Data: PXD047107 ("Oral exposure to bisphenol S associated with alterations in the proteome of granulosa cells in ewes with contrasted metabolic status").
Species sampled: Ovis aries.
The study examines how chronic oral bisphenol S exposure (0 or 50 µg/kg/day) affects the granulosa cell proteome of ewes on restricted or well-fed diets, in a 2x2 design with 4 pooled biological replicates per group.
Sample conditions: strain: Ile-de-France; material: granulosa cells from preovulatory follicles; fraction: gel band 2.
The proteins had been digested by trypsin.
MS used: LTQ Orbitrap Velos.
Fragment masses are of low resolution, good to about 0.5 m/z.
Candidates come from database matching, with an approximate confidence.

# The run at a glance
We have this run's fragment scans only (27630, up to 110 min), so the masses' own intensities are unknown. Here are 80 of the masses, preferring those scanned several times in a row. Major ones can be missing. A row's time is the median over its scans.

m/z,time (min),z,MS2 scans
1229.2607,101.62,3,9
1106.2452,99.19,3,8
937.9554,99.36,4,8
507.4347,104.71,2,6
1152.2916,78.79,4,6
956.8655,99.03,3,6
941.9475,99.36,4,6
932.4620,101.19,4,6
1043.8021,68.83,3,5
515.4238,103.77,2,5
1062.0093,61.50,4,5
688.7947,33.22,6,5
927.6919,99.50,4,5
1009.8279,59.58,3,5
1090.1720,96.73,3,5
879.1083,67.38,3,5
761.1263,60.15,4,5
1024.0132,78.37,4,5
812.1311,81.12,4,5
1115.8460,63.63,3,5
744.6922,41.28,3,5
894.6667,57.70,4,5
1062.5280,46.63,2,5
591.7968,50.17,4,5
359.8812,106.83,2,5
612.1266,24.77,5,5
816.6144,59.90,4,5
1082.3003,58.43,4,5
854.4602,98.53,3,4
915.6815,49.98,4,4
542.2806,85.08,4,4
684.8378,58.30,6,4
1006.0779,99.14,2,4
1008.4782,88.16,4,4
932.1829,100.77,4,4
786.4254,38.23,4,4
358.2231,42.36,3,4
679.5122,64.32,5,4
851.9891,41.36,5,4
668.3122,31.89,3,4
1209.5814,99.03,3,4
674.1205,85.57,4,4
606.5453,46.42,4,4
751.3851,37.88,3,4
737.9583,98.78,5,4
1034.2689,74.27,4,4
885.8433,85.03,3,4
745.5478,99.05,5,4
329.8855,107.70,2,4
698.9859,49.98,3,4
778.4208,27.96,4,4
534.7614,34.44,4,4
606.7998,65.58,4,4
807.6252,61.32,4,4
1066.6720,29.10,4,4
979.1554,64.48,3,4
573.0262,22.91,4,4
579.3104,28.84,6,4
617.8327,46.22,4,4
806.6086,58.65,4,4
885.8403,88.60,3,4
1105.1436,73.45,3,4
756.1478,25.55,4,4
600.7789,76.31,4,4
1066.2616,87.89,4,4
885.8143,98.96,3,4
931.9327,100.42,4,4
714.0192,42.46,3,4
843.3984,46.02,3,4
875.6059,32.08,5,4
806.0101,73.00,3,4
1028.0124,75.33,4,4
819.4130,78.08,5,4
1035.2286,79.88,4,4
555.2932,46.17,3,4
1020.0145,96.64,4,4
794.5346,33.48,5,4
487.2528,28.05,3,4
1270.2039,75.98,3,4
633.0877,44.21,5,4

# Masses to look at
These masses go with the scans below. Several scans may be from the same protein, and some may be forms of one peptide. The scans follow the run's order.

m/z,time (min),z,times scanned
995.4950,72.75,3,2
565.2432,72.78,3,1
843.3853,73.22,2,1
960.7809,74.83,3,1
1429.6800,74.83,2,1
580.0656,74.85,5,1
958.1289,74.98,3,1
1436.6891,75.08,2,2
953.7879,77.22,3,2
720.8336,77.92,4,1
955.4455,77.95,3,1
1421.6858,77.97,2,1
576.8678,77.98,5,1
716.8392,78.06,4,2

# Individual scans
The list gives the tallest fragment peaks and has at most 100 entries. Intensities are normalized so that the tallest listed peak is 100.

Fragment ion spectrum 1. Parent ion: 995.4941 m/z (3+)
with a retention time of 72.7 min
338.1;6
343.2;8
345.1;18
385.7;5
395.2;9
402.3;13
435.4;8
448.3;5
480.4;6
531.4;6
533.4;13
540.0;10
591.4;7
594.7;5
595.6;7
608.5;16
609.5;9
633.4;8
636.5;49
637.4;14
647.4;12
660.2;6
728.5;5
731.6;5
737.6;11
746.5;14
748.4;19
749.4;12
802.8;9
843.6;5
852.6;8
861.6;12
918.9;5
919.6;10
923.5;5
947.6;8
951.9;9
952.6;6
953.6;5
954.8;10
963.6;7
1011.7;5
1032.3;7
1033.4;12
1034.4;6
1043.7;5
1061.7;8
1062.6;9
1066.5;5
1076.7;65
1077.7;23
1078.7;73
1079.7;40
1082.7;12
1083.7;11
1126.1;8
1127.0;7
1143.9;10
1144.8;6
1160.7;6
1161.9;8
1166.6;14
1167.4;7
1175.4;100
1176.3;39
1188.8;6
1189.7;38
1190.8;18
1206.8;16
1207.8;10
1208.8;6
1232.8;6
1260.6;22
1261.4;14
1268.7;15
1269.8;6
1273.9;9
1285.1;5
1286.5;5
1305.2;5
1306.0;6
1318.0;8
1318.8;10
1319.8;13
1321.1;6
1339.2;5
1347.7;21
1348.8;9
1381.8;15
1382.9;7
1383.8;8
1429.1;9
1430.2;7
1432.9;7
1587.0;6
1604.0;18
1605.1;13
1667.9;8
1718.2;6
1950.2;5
Rank 1: KYC[+71.0371]GIPGEYWLGNDKISQLTNMGPTK, probability 70%
Source protein: Fibrinogen beta chain (JEQ12_007054, A0A836CUX2), if the peptide is right
Peak assignments:
- y4, 402.3
- y5, 533.4
- y6, 647.4
- y7, 748.4
- y8, 861.6
- y10, 1076.7
- y11, 1189.7
- y11++, 595.6
- y13, 1432.9
- y15, 1604.0
- y15++, 802.8
- y21++, 1175.4
- y23++, 1260.6
- y25++, 1429.1
- b5, 636.5
- b8, 919.6
- b9, 1082.7
- b10, 1268.7
- b11, 1381.8
- b14, 1667.9
- b18++, 1062.6
- b19+++, 746.5
- y8-H2O, 843.6
- y15-NH3, 1587.0
- b3-H2O, 448.3
- b20-H2O++, 1160.7
- a5, 608.5
- b5 M+1, 637.4
- y7 M+1, 749.4
- y10 M+1, 1077.7
- y11 M+1, 1190.8
- b10 M+1, 1269.8
- b11 M+1, 1382.9
- y15 M+1, 1605.1

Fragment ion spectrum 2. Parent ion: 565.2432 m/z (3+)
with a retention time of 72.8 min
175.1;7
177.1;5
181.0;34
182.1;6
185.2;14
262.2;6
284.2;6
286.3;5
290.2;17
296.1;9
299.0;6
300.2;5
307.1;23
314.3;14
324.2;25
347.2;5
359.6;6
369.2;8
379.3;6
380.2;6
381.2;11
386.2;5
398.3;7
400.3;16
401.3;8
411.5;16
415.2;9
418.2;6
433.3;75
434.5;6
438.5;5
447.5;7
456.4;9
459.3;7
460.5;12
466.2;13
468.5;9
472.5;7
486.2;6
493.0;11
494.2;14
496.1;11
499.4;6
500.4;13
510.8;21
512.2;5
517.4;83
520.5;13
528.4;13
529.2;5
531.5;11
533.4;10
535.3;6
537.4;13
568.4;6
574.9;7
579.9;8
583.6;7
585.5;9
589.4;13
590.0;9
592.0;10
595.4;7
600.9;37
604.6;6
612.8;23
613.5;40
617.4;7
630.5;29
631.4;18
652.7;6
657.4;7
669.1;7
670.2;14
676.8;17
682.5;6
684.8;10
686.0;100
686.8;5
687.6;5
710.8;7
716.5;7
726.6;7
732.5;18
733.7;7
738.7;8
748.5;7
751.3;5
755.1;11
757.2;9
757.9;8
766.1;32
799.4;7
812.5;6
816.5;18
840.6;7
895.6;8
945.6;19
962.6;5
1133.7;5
Rank 1: unidentified

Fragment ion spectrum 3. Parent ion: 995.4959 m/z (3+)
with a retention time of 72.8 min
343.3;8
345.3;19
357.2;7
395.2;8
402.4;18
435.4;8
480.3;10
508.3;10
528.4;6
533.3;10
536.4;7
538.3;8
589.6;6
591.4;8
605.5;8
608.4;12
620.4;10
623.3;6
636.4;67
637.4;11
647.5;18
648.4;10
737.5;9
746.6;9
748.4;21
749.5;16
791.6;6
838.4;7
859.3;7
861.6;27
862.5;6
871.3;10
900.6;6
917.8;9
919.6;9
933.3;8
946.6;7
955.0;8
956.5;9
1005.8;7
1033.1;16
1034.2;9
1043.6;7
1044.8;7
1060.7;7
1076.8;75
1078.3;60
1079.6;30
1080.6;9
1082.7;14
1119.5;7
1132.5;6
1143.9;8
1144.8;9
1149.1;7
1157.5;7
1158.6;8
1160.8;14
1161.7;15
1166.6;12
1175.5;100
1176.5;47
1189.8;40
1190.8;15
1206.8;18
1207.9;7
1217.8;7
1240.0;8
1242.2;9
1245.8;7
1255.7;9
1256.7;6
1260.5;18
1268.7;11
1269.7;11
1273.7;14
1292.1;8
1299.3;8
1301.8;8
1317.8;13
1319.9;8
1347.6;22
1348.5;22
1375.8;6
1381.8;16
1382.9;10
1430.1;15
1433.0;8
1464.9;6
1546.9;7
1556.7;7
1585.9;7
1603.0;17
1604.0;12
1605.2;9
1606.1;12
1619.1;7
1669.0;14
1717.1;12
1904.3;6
Rank 1: KYC[+71.0371]GIPGEYWLGNDKISQLTNMGPTK, probability 85%
Source protein: Fibrinogen beta chain (JEQ12_007054, A0A836CUX2)
Peak assignments:
- y3, 345.3
- y4, 402.4
- y6, 647.5
- y7, 748.4
- y8, 861.6
- y10, 1076.8
- y11, 1189.8
- y12, 1317.8
- y13, 1433.0
- y14, 1546.9
- y16, 1717.1
- y16++, 859.3
- y21++, 1175.5
- y23++, 1260.5
- y24++, 1347.6
- b5, 636.4
- b8, 919.6
- b9, 1082.7
- b10, 1268.7
- b11, 1381.8
- b16++, 955.0
- b19++, 1119.5
- b19+++, 746.6
- b22++, 1292.1
- y15-H2O, 1585.9
- b20-H2O++, 1160.8
- b21-H2O++, 1217.8
- a5, 608.4
- b5 M+1, 637.4
- y6 M+1, 648.4
- y8 M+1, 862.5
- y11 M+1, 1190.8
- b11 M+1, 1382.9

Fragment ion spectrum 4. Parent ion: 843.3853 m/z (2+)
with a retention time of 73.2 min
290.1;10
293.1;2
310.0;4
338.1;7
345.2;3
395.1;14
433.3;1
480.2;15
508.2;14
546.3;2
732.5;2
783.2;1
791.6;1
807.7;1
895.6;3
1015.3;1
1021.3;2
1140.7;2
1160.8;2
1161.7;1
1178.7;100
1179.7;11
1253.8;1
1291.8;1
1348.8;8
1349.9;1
Rank 1: YC[+71.0371]GIPGEYWLGNDK, probability 75%
Source protein: Fibrinogen beta chain (JEQ12_007054, A0A836CUX2), if the peptide is right
Peak assignments:
- y4, 433.3
- y6, 732.5
- y7, 895.6
- y10, 1178.7
- y12, 1348.8
- b2, 338.1
- b3, 395.1
- b4, 508.2
- b7, 791.6
- b9, 1140.7
- a2, 310.0
- a4, 480.2
- y10 M+1, 1179.7
- y12 M+1, 1349.9

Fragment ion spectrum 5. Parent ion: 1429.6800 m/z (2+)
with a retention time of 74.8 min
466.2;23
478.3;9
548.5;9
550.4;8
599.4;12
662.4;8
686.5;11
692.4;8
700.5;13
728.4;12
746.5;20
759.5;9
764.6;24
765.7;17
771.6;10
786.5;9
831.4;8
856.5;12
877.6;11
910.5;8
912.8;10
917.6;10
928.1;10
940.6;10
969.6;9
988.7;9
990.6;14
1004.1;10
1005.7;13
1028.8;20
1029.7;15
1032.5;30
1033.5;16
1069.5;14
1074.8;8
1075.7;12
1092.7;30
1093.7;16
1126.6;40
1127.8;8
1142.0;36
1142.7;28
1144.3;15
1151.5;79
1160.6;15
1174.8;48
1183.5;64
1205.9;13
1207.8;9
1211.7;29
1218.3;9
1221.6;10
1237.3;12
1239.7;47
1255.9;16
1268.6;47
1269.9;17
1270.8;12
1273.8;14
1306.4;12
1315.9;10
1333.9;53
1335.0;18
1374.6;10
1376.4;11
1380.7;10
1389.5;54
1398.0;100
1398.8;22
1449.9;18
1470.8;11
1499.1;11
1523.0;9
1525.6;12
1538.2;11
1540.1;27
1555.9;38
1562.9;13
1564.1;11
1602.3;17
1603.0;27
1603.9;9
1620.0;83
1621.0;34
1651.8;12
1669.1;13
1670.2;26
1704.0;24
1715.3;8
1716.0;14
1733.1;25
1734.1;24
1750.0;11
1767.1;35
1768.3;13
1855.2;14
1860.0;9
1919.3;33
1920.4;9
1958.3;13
Rank 1: YC[+57.0215]GIPGEYWLGNDKISQLTNM[+15.9949]GPTK, probability 99%
Source protein: Fibrinogen beta chain (JEQ12_007054, A0A836CUX2)
Peak assignments:
- y7, 764.6
- y8, 877.6
- y9, 1005.7
- y10, 1092.7
- y11, 1205.9
- y12, 1333.9
- y14, 1562.9
- y15, 1620.0
- y16, 1733.1
- y17, 1919.3
- y21++, 1183.5
- y23++, 1268.6
- b8, 940.6
- b9, 1126.6
- b10, 1239.7
- b15, 1767.1
- y7-H2O, 746.5
- y9-NH3, 988.7
- y10-H2O, 1074.8
- y10-NH3, 1075.7
- y12-H2O, 1315.9
- y15-NH3, 1603.0
- b7-H2O, 759.5
- b15-NH3, 1750.0
- a10, 1211.7
- y10 M+1, 1093.7
- b9 M+1, 1127.8
- y12 M+1, 1335.0
- y14 M+1, 1564.1
- y15-NH3 M+1, 1603.9
- y15 M+1, 1621.0
- y16 M+1, 1734.1
- b15 M+1, 1768.3
- y17 M+1, 1920.4

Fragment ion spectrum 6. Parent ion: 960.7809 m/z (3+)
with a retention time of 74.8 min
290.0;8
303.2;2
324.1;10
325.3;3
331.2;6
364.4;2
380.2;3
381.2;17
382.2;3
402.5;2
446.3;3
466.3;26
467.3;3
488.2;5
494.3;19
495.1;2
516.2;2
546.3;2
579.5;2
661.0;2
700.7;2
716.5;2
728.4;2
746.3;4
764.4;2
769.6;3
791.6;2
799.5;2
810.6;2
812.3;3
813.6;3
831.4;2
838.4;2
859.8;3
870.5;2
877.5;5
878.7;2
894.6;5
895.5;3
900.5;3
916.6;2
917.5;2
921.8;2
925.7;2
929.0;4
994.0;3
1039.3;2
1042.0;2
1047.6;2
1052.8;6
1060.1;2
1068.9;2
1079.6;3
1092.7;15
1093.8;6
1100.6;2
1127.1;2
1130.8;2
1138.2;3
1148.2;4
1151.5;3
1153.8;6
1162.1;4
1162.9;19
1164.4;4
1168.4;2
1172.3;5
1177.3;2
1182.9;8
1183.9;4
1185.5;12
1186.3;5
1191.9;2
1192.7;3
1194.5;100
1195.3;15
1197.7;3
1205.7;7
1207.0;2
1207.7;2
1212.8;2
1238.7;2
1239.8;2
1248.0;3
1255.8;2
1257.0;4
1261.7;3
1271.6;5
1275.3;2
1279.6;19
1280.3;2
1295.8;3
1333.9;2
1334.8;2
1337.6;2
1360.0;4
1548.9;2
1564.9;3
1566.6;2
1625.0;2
Compared with scan 5, this peptide measures about 21.98 Da heavier. Recurring here: that scan's y7, y8, y10 and y11. Shifted by that mass, divided by the ion's charge: scan 5's b10 to 1261.7, y21++ to 1194.5, y23++ to 1279.6.
Rank 1: YC[+57.0215]GIPGEYWLGNDKISQLTNM[+15.9949]GPTK plus a sodium ion in place of a proton (+21.982 Da), site not determined, probability 90%
Source protein: Fibrinogen beta chain (JEQ12_007054, A0A836CUX2)
Peak assignments:
- y7, 764.4
- y8, 877.5
- y10, 1092.7
- y11, 1205.7
- y15++, 810.6
- y21++, 1194.5
- y23++, 1279.6
- b2, 324.1
- b3, 381.2
- b4, 494.3
- b10, 1261.7
- b14++, 838.4
- a4, 466.3
- y21-H2O++ or y21-NH3++, 1185.5
- b3 M+1, 382.2
- b4 M+1, 495.1
- y10 M+1, 1093.8

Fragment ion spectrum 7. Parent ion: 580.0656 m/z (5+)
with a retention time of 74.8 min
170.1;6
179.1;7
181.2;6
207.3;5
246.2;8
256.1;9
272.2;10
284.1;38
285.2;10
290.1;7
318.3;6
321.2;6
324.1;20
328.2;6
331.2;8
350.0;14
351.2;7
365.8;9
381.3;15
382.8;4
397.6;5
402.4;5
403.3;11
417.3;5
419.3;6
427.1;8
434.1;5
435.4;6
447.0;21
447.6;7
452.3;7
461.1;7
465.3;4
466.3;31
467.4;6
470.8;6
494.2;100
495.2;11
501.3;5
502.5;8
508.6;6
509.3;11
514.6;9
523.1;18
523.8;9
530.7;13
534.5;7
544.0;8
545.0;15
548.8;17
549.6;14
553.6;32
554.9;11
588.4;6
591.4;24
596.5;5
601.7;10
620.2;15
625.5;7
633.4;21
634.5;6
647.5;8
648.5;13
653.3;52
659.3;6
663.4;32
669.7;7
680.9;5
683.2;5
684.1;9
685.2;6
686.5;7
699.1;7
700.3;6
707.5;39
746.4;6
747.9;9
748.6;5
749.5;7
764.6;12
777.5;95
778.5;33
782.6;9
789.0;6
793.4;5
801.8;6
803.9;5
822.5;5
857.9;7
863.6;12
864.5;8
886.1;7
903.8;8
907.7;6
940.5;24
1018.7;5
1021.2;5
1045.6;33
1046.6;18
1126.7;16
Against scan 5, the neutral mass is about 37.95 Da heavier. Recurring here: that scan's b8, b9 and y7.
Rank 1: YC[+57.0215]GIPGEYWLGNDKISQLTNM[+15.9949]GPTK plus a calcium ion in place of two protons (+37.947 Da), site not determined, probability 90%
Source protein: Fibrinogen beta chain (JEQ12_007054, A0A836CUX2)
Peak assignments:
- y4, 402.4
- y6, 663.4
- y7, 764.6
- y15+++, 553.6
- y16++, 886.1
- y17+++, 653.3
- y18+++, 707.5
- b2, 324.1
- b3, 381.3
- b4, 494.2
- b5, 591.4
- b6, 648.5
- b7, 777.5
- b8, 940.5
- b9, 1126.7
- b13++, 782.6
- b4 M+1, 495.2
- b7 M+1, 778.5

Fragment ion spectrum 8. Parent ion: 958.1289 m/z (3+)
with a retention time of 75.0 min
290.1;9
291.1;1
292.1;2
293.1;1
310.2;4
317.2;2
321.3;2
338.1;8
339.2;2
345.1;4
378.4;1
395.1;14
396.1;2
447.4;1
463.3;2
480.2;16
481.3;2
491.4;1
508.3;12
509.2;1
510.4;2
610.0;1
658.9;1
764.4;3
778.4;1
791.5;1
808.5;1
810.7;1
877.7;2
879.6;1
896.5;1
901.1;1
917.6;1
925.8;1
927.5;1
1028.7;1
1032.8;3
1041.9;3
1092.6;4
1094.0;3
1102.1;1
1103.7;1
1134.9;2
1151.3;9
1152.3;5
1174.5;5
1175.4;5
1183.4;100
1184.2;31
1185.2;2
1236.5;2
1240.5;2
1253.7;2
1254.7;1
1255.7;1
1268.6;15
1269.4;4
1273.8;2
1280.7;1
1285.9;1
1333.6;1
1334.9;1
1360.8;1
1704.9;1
Against scan 5, the neutral mass is about 14.02 Da heavier. Recurring here: that scan's y7, y10, y21++ and y23++.
Rank 1: YC[+71.0371]GIPGEYWLGNDKISQLTNM[+15.9949]GPTK, probability 70%
Source protein: Fibrinogen beta chain (JEQ12_007054, A0A836CUX2), if the peptide is right
Peak assignments:
- y3, 345.1
- y7, 764.4
- y10, 1092.6
- y18++, 1041.9
- y21++, 1183.4
- y23++, 1268.6
- b2, 338.1
- b3, 395.1
- b4, 508.3
- a2, 310.2
- a4, 480.2
- b3 M+1, 396.1
- b4 M+1, 509.2

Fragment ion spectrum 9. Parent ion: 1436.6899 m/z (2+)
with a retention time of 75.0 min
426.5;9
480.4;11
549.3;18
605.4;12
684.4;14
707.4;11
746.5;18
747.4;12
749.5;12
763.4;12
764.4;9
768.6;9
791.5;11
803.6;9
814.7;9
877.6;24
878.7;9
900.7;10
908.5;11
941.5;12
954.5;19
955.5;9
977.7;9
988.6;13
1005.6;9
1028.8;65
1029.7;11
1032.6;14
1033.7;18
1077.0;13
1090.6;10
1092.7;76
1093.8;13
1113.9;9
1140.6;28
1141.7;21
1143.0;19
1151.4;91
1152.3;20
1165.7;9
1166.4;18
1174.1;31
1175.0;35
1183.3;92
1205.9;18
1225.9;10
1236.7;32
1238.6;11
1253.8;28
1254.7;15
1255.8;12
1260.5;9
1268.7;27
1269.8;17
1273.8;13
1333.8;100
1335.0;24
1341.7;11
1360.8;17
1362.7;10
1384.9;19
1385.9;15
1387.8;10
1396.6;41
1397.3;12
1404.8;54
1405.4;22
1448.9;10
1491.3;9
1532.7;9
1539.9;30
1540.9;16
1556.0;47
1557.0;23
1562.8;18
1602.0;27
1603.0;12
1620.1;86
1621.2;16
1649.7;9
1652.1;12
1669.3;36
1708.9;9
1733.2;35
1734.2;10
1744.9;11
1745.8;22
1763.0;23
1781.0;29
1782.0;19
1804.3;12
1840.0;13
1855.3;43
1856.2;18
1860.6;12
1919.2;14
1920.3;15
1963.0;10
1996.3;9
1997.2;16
Compared with scan 5, the neutral mass is about 14.02 Da heavier. Shared peaks include scan 5's y10, y11, y12, y14, y15, y16, y17 and y21++. Shifted by that mass: scan 5's b8 to 954.5, b9 to 1140.6, b10 to 1253.8, b15 to 1781.0.
Rank 1: YC[+71.0371]GIPGEYWLGNDKISQLTNM[+15.9949]GPTK, probability 70%
Source protein: Fibrinogen beta chain (JEQ12_007054, A0A836CUX2), if the peptide is right
Peak assignments:
- y5, 549.3
- y8, 877.6
- y9, 1005.6
- y10, 1092.7
- y11, 1205.9
- y12, 1333.8
- y13, 1448.9
- y14, 1562.8
- y15, 1620.1
- y16, 1733.2
- y17, 1919.2
- y21++, 1183.3
- b5, 605.4
- b7, 791.5
- b8, 954.5
- b9, 1140.6
- b10, 1253.8
- b13, 1539.9
- b15, 1781.0
- y7-H2O, 746.5
- y9-NH3, 988.6
- y15-H2O, 1602.0
- b15-H2O, 1763.0
- a4, 480.4
- a7, 763.4
- y8 M+1, 878.7
- b8 M+1, 955.5
- y10 M+1, 1093.8
- b9 M+1, 1141.7
- b10 M+1, 1254.7
- y12 M+1, 1335.0
- b13 M+1, 1540.9
- y15-H2O M+1, 1603.0
- y15 M+1, 1621.2
- y16 M+1, 1734.2
- b15 M+1, 1782.0
- y17 M+1, 1920.3

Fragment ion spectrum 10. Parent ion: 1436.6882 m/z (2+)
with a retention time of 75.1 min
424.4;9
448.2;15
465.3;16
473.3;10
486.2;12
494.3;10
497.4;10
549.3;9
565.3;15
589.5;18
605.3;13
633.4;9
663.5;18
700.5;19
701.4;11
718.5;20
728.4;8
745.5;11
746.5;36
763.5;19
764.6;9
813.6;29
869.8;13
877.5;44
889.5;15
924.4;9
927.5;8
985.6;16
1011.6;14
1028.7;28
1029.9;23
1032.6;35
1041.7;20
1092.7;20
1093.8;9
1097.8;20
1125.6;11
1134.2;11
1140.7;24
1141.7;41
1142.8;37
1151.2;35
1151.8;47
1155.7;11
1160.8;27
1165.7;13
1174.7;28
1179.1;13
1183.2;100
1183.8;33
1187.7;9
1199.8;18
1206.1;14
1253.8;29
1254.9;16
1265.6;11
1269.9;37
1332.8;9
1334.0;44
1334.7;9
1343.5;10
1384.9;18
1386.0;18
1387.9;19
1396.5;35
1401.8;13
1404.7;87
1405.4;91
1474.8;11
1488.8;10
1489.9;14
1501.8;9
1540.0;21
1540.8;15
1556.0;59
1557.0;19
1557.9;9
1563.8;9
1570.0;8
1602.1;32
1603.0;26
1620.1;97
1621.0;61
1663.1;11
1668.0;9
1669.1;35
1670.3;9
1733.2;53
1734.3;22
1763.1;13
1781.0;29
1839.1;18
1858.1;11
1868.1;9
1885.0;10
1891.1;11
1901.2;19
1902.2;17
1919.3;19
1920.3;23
Compared with scan 5, the neutral mass is about 14.02 Da heavier. Shared peaks include scan 5's y8, y10, y12, y15, y16 and y17. Shifted by that mass: scan 5's b9 to 1140.7, b10 to 1253.8, b15 to 1781.0.
Rank 1: YC[+57.0215]GIPGE[+14.0157]YWLGNDKISQLTNM[+15.9949]GPTK, probability 60%
Source protein: Fibrinogen beta chain (JEQ12_007054, A0A836CUX2), if the peptide is right
Peak assignments:
- y5, 549.3
- y6, 663.5
- y8, 877.5
- y10, 1092.7
- y12, 1334.0
- y15, 1620.1
- y16, 1733.2
- y17, 1919.3
- y18++, 1041.7
- y20++, 1141.7
- b4, 494.3
- b9, 1140.7
- b10, 1253.8
- b13, 1540.0
- b14, 1668.0
- b15, 1781.0
- b16, 1868.1
- y11-H2O, 1187.7
- y17-H2O, 1901.2
- b15-H2O, 1763.1
- a7, 763.5
- y10 M+1, 1093.8
- b10 M+1, 1254.9
- b13 M+1, 1540.8
- y15 M+1, 1621.0
- y16 M+1, 1734.3
- y17-H2O M+1, 1902.2
- y17 M+1, 1920.3

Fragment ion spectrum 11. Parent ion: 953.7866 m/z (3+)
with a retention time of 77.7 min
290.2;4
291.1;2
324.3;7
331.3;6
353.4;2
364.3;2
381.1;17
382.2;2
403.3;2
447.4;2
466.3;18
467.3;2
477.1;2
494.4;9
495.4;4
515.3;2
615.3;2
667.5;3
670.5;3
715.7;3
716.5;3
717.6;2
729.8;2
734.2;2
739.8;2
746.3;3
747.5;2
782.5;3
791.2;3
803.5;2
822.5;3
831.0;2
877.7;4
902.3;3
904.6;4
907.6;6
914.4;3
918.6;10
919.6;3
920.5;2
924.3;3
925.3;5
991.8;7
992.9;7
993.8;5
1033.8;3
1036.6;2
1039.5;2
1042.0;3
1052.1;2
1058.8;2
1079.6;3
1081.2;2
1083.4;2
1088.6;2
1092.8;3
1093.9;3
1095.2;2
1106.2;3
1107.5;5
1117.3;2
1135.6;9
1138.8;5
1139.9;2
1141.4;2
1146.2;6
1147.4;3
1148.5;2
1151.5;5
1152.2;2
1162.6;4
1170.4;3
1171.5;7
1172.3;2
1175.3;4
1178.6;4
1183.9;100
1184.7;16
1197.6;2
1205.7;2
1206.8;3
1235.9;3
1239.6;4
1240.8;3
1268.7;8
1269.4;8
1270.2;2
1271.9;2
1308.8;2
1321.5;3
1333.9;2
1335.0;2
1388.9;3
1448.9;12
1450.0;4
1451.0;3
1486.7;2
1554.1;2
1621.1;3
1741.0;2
Against scan 5, the neutral mass is about 0.99 Da heavier. Shared peaks include that scan's b10, y8, y10, y12 and y21++.
Rank 1: YC[+57.0215]GIPGEYWLGN[+0.9840]DKISQLTNM[+15.9949]GPTK, probability 85%; or YC[+57.0215]GIPGEYWLGNDKISQ[+0.9840]LTNM[+15.9949]GPTK, probability 5%
Source protein: Fibrinogen beta chain (JEQ12_007054, A0A836CUX2)
Peak assignments (top candidate):
- y8, 877.7
- y10, 1092.8
- y12, 1333.9
- y12++, 667.5
- y13, 1448.9
- y15, 1621.1
- y21++, 1183.9
- b2, 324.3
- b3, 381.1
- b4, 494.4
- b10, 1239.6
- a4, 466.3
- y23++ or a11, 1268.7
- b3 M+1, 382.2
- b4 M+1, 495.4
- b10 M+1, 1240.8
- y12 M+1, 1335.0
- y13 M+1, 1450.0

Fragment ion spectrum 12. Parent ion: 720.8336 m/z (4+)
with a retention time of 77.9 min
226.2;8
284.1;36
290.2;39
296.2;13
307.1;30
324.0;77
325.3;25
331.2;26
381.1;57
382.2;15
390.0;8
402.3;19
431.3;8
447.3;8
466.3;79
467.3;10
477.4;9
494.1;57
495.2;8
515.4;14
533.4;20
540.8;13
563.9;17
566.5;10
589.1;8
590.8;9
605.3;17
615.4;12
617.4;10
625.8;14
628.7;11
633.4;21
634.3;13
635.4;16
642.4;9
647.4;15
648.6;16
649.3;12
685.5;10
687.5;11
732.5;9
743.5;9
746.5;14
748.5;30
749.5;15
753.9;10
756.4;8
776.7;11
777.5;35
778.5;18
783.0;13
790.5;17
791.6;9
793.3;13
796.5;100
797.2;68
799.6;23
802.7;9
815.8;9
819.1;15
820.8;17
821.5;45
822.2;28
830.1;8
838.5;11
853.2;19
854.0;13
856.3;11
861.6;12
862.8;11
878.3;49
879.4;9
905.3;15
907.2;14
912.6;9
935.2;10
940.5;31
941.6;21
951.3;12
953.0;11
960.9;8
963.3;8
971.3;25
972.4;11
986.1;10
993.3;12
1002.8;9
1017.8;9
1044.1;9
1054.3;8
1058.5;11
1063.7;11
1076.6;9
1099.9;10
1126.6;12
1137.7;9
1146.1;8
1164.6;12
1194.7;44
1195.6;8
The same neutral mass as scan 6, at another charge, but 3 min later. A modification may sit on another residue here, which would move the fragments between the two sites. The peaks in common include scan 6's b2, b3 and b4.
Rank 1: YC[+57.0215]GIPGEYWLGNDKISQLTNMGPTK and a potassium ion in place of a proton (+37.956 Da), position not fixed by the fragments, probability 90%
Source protein: Fibrinogen beta chain (JEQ12_007054, A0A836CUX2)
Peak assignments:
- y4, 402.3
- y5, 533.4
- y6, 647.4
- y7, 748.5
- y8, 861.6
- y10, 1076.6
- y15++, 821.5
- y16++, 878.3
- y17++, 971.3
- y21+++, 796.5
- b2, 324.0
- b3, 381.1
- b4, 494.1
- b7, 777.5
- b8, 940.5
- b9, 1126.6
- y5-H2O, 515.4
- b3 M+1, 382.2
- b4 M+1, 495.2
- y7 M+1, 749.5
- b7 M+1, 778.5
- b8 M+1, 941.6

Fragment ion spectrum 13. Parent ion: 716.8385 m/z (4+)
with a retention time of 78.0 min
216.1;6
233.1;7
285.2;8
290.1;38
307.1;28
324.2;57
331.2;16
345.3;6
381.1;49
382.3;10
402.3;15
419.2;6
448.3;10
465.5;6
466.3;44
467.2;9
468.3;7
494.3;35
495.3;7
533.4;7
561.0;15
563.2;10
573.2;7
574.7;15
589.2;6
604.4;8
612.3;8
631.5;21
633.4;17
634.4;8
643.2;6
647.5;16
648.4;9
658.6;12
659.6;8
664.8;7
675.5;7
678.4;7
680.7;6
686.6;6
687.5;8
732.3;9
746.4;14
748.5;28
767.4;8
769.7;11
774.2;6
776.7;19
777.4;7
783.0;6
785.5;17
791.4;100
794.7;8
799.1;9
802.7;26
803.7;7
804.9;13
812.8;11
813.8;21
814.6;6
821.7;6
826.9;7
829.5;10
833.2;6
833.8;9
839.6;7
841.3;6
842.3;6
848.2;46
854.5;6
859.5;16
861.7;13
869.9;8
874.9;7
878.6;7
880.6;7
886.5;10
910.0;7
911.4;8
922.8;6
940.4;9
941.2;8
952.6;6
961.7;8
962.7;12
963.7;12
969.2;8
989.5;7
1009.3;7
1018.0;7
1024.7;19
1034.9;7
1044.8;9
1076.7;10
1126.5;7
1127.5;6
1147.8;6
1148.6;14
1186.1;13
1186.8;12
Compared with scan 6, the neutral mass is about 16.00 Da lighter. The peaks in common include scan 6's b2, b3 and b4. Moved by the same mass, divided by the ion's charge: scan 6's y7 to 748.5, y8 to 861.7, y10 to 1076.7, y21++ to 1186.1.
Rank 1: YC[+57.0215]GIPGEYWLGNDKISQLTNMGPTK with a sodium ion in place of a proton (+21.982 Da); the site is not settled, probability 90%
Source protein: Fibrinogen beta chain (JEQ12_007054, A0A836CUX2)
Peak assignments:
- y3, 345.3
- y4, 402.3
- y5, 533.4
- y6, 647.5
- y7, 748.5
- y8, 861.7
- y9, 989.5
- y10, 1076.7
- y15++, 813.8
- y18++, 1044.8
- y21++, 1186.1
- y21+++, 791.4
- y23+++, 848.2
- b2, 324.2
- b3, 381.1
- b4, 494.3
- b7, 777.4
- b8, 940.4
- b9, 1126.5
- a4, 466.3
- b3 M+1, 382.3
- b9 M+1, 1127.5

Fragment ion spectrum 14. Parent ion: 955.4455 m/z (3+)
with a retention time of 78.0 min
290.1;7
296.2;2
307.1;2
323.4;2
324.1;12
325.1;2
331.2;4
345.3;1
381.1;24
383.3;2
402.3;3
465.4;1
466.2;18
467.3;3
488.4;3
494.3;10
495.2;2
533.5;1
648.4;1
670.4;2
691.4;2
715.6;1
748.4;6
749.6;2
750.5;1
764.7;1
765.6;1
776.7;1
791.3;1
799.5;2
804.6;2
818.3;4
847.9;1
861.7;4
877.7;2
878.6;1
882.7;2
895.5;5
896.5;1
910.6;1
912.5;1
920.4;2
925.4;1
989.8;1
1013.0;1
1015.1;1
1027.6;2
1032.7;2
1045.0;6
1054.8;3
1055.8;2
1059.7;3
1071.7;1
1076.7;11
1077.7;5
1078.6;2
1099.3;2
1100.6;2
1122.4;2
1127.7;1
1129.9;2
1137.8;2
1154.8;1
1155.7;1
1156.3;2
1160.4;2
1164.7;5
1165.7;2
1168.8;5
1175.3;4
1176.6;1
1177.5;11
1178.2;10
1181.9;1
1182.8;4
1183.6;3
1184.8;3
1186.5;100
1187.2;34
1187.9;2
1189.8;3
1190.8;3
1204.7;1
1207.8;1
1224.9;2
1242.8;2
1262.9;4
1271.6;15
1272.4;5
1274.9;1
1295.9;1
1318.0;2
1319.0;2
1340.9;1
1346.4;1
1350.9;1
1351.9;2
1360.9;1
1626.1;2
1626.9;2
The same neutral mass as scan 13, at another charge and at about the same time. Recurring here: scan 13's b2, b3, b4, y4, y7, y10 and y21++.
Rank 1: YC[+57.0215]GIPGEYWLGNDKISQLTNMGPTK, carrying a sodium ion in place of a proton (+21.982 Da) at an undetermined site, probability 90%
Source protein: Fibrinogen beta chain (JEQ12_007054, A0A836CUX2)
Peak assignments:
- y4, 402.3
- y7, 748.4
- y10, 1076.7
- y11, 1189.8
- y21++, 1186.5
- y22++, 1242.8
- y23++, 1271.6
- b2, 324.1
- b3, 381.1
- b4, 494.3
- y15-H2O++, 804.6
- a4, 466.2
- y21-H2O++ or y21-NH3++, 1177.5
- b4 M+1, 495.2
- y10 M+1, 1077.7
- y11 M+1, 1190.8

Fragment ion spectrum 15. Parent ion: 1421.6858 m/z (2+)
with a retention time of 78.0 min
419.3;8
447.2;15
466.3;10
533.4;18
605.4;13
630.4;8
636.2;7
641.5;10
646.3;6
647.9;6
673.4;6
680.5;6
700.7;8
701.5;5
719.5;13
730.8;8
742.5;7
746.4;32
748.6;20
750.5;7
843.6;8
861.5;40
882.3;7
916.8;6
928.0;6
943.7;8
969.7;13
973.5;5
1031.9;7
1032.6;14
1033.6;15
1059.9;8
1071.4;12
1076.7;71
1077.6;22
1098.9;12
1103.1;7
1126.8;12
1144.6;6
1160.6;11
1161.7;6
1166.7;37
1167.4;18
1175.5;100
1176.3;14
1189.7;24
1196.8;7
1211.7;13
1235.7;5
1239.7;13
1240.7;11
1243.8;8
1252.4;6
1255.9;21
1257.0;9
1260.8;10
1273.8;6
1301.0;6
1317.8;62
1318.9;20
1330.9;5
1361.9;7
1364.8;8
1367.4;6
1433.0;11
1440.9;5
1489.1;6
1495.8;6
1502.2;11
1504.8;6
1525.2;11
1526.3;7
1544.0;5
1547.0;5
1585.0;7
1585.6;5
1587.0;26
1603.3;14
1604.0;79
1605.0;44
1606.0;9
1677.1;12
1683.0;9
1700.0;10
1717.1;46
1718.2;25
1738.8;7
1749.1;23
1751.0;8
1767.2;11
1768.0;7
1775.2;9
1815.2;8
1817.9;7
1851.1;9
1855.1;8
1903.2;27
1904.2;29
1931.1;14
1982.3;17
Relative to scan 5, the neutral mass is about 15.99 Da lighter. Recurring here: scan 5's b10 and b15. Shifted by that mass: scan 5's y7 to 748.6, y8 to 861.5, y10 to 1076.7, y11 to 1189.7, y12 to 1317.8.
Rank 1: YC[+57.0215]GIPGEYWLGNDKISQLTNMGPTK, probability 99%
Source protein: Fibrinogen beta chain (JEQ12_007054, A0A836CUX2)
Peak assignments:
- y5, 533.4
- y7, 748.6
- y8, 861.5
- y10, 1076.7
- y11, 1189.7
- y12, 1317.8
- y13, 1433.0
- y14, 1547.0
- y15, 1604.0
- y16, 1717.1
- y17, 1903.2
- y18++, 1033.6
- y21++, 1175.5
- b10, 1239.7
- b15, 1767.2
- y8-H2O, 843.6
- y15-NH3, 1587.0
- y16-NH3, 1700.0
- a4, 466.3
- a10, 1211.7
- b6-H2O or y6-NH3, 630.4
- b9 or y20++, 1126.8
- y10 M+1, 1077.6
- b10 M+1, 1240.7
- y12 M+1, 1318.9
- y15 M+1, 1605.0
- y16 M+1, 1718.2
- b15 M+1, 1768.0
- y17 M+1, 1904.2

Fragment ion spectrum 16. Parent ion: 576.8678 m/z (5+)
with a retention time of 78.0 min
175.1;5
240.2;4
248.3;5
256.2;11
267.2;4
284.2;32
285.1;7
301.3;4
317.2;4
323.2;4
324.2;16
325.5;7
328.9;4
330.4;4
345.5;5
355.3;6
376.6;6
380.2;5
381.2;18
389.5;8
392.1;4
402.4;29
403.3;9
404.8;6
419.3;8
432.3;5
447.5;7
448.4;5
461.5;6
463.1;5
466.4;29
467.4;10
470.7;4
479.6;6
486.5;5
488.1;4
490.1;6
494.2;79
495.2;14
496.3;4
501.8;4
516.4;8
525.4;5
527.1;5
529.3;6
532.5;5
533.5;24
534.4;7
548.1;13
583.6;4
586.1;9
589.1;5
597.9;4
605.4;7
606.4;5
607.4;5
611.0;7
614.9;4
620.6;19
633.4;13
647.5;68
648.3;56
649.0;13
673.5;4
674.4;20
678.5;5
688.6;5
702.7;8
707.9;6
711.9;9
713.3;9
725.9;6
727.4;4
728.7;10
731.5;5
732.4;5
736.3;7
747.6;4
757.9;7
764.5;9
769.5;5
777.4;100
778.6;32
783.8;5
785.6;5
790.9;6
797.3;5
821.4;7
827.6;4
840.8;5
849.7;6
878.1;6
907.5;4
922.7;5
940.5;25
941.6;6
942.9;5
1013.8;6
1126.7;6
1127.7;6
Rank 1: none found

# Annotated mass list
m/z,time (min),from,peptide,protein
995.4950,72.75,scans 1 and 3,KYC[+71.0371]GIPGEYWLGNDKISQLTNMGPTK,Fibrinogen beta chain (A0A836CUX2)
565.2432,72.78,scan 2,no label,-
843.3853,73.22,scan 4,YC[+71.0371]GIPGEYWLGNDK (uncertain),"Fibrinogen beta chain (A0A836CUX2), if the peptide is right"
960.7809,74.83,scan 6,YC[+57.0215]GIPGEYWLGNDKISQLTNM[+15.9949]GPTK + a sodium ion in place of a proton (+21.982 Da) (site open),Fibrinogen beta chain (A0A836CUX2)
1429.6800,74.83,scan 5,YC[+57.0215]GIPGEYWLGNDKISQLTNM[+15.9949]GPTK,Fibrinogen beta chain (A0A836CUX2)
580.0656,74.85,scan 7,YC[+57.0215]GIPGEYWLGNDKISQLTNM[+15.9949]GPTK with a calcium ion in place of two protons (+37.947 Da); the site is not settled,Fibrinogen beta chain (A0A836CUX2)
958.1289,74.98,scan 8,YC[+71.0371]GIPGEYWLGNDKISQLTNM[+15.9949]GPTK (uncertain),"Fibrinogen beta chain (A0A836CUX2), if the peptide is right"
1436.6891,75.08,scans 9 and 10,YC[+71.0371]GIPGEYWLGNDKISQLTNM[+15.9949]GPTK (uncertain),"Fibrinogen beta chain (A0A836CUX2), if the peptide is right"
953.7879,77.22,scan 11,YC[+57.0215]GIPGEYWLGN[+0.9840]DKISQLTNM[+15.9949]GPTK (site uncertain),Fibrinogen beta chain (A0A836CUX2)
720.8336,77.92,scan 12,"YC[+57.0215]GIPGEYWLGNDKISQLTNMGPTK and a potassium ion in place of a proton (+37.956 Da), position not fixed by the fragments",Fibrinogen beta chain (A0A836CUX2)
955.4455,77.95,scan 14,YC[+57.0215]GIPGEYWLGNDKISQLTNMGPTK with a sodium ion in place of a proton (+21.982 Da) (unlocalised),Fibrinogen beta chain (A0A836CUX2)
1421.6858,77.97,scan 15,YC[+57.0215]GIPGEYWLGNDKISQLTNMGPTK,Fibrinogen beta chain (A0A836CUX2)
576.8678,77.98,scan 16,no label,-
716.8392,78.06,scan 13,YC[+57.0215]GIPGEYWLGNDKISQLTNMGPTK with a sodium ion in place of a proton (+21.982 Da); the site is not settled,Fibrinogen beta chain (A0A836CUX2)

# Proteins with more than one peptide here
- Scans 3, 5, 6, 7, 11, 12, 13, 14 and 15: 2 peptides of Fibrinogen beta chain (JEQ12_007054, A0A836CUX2). These scans cover residues 317-342 of its 494 residues. Scans 1, 4, 8, 9 and 10 may belong here too.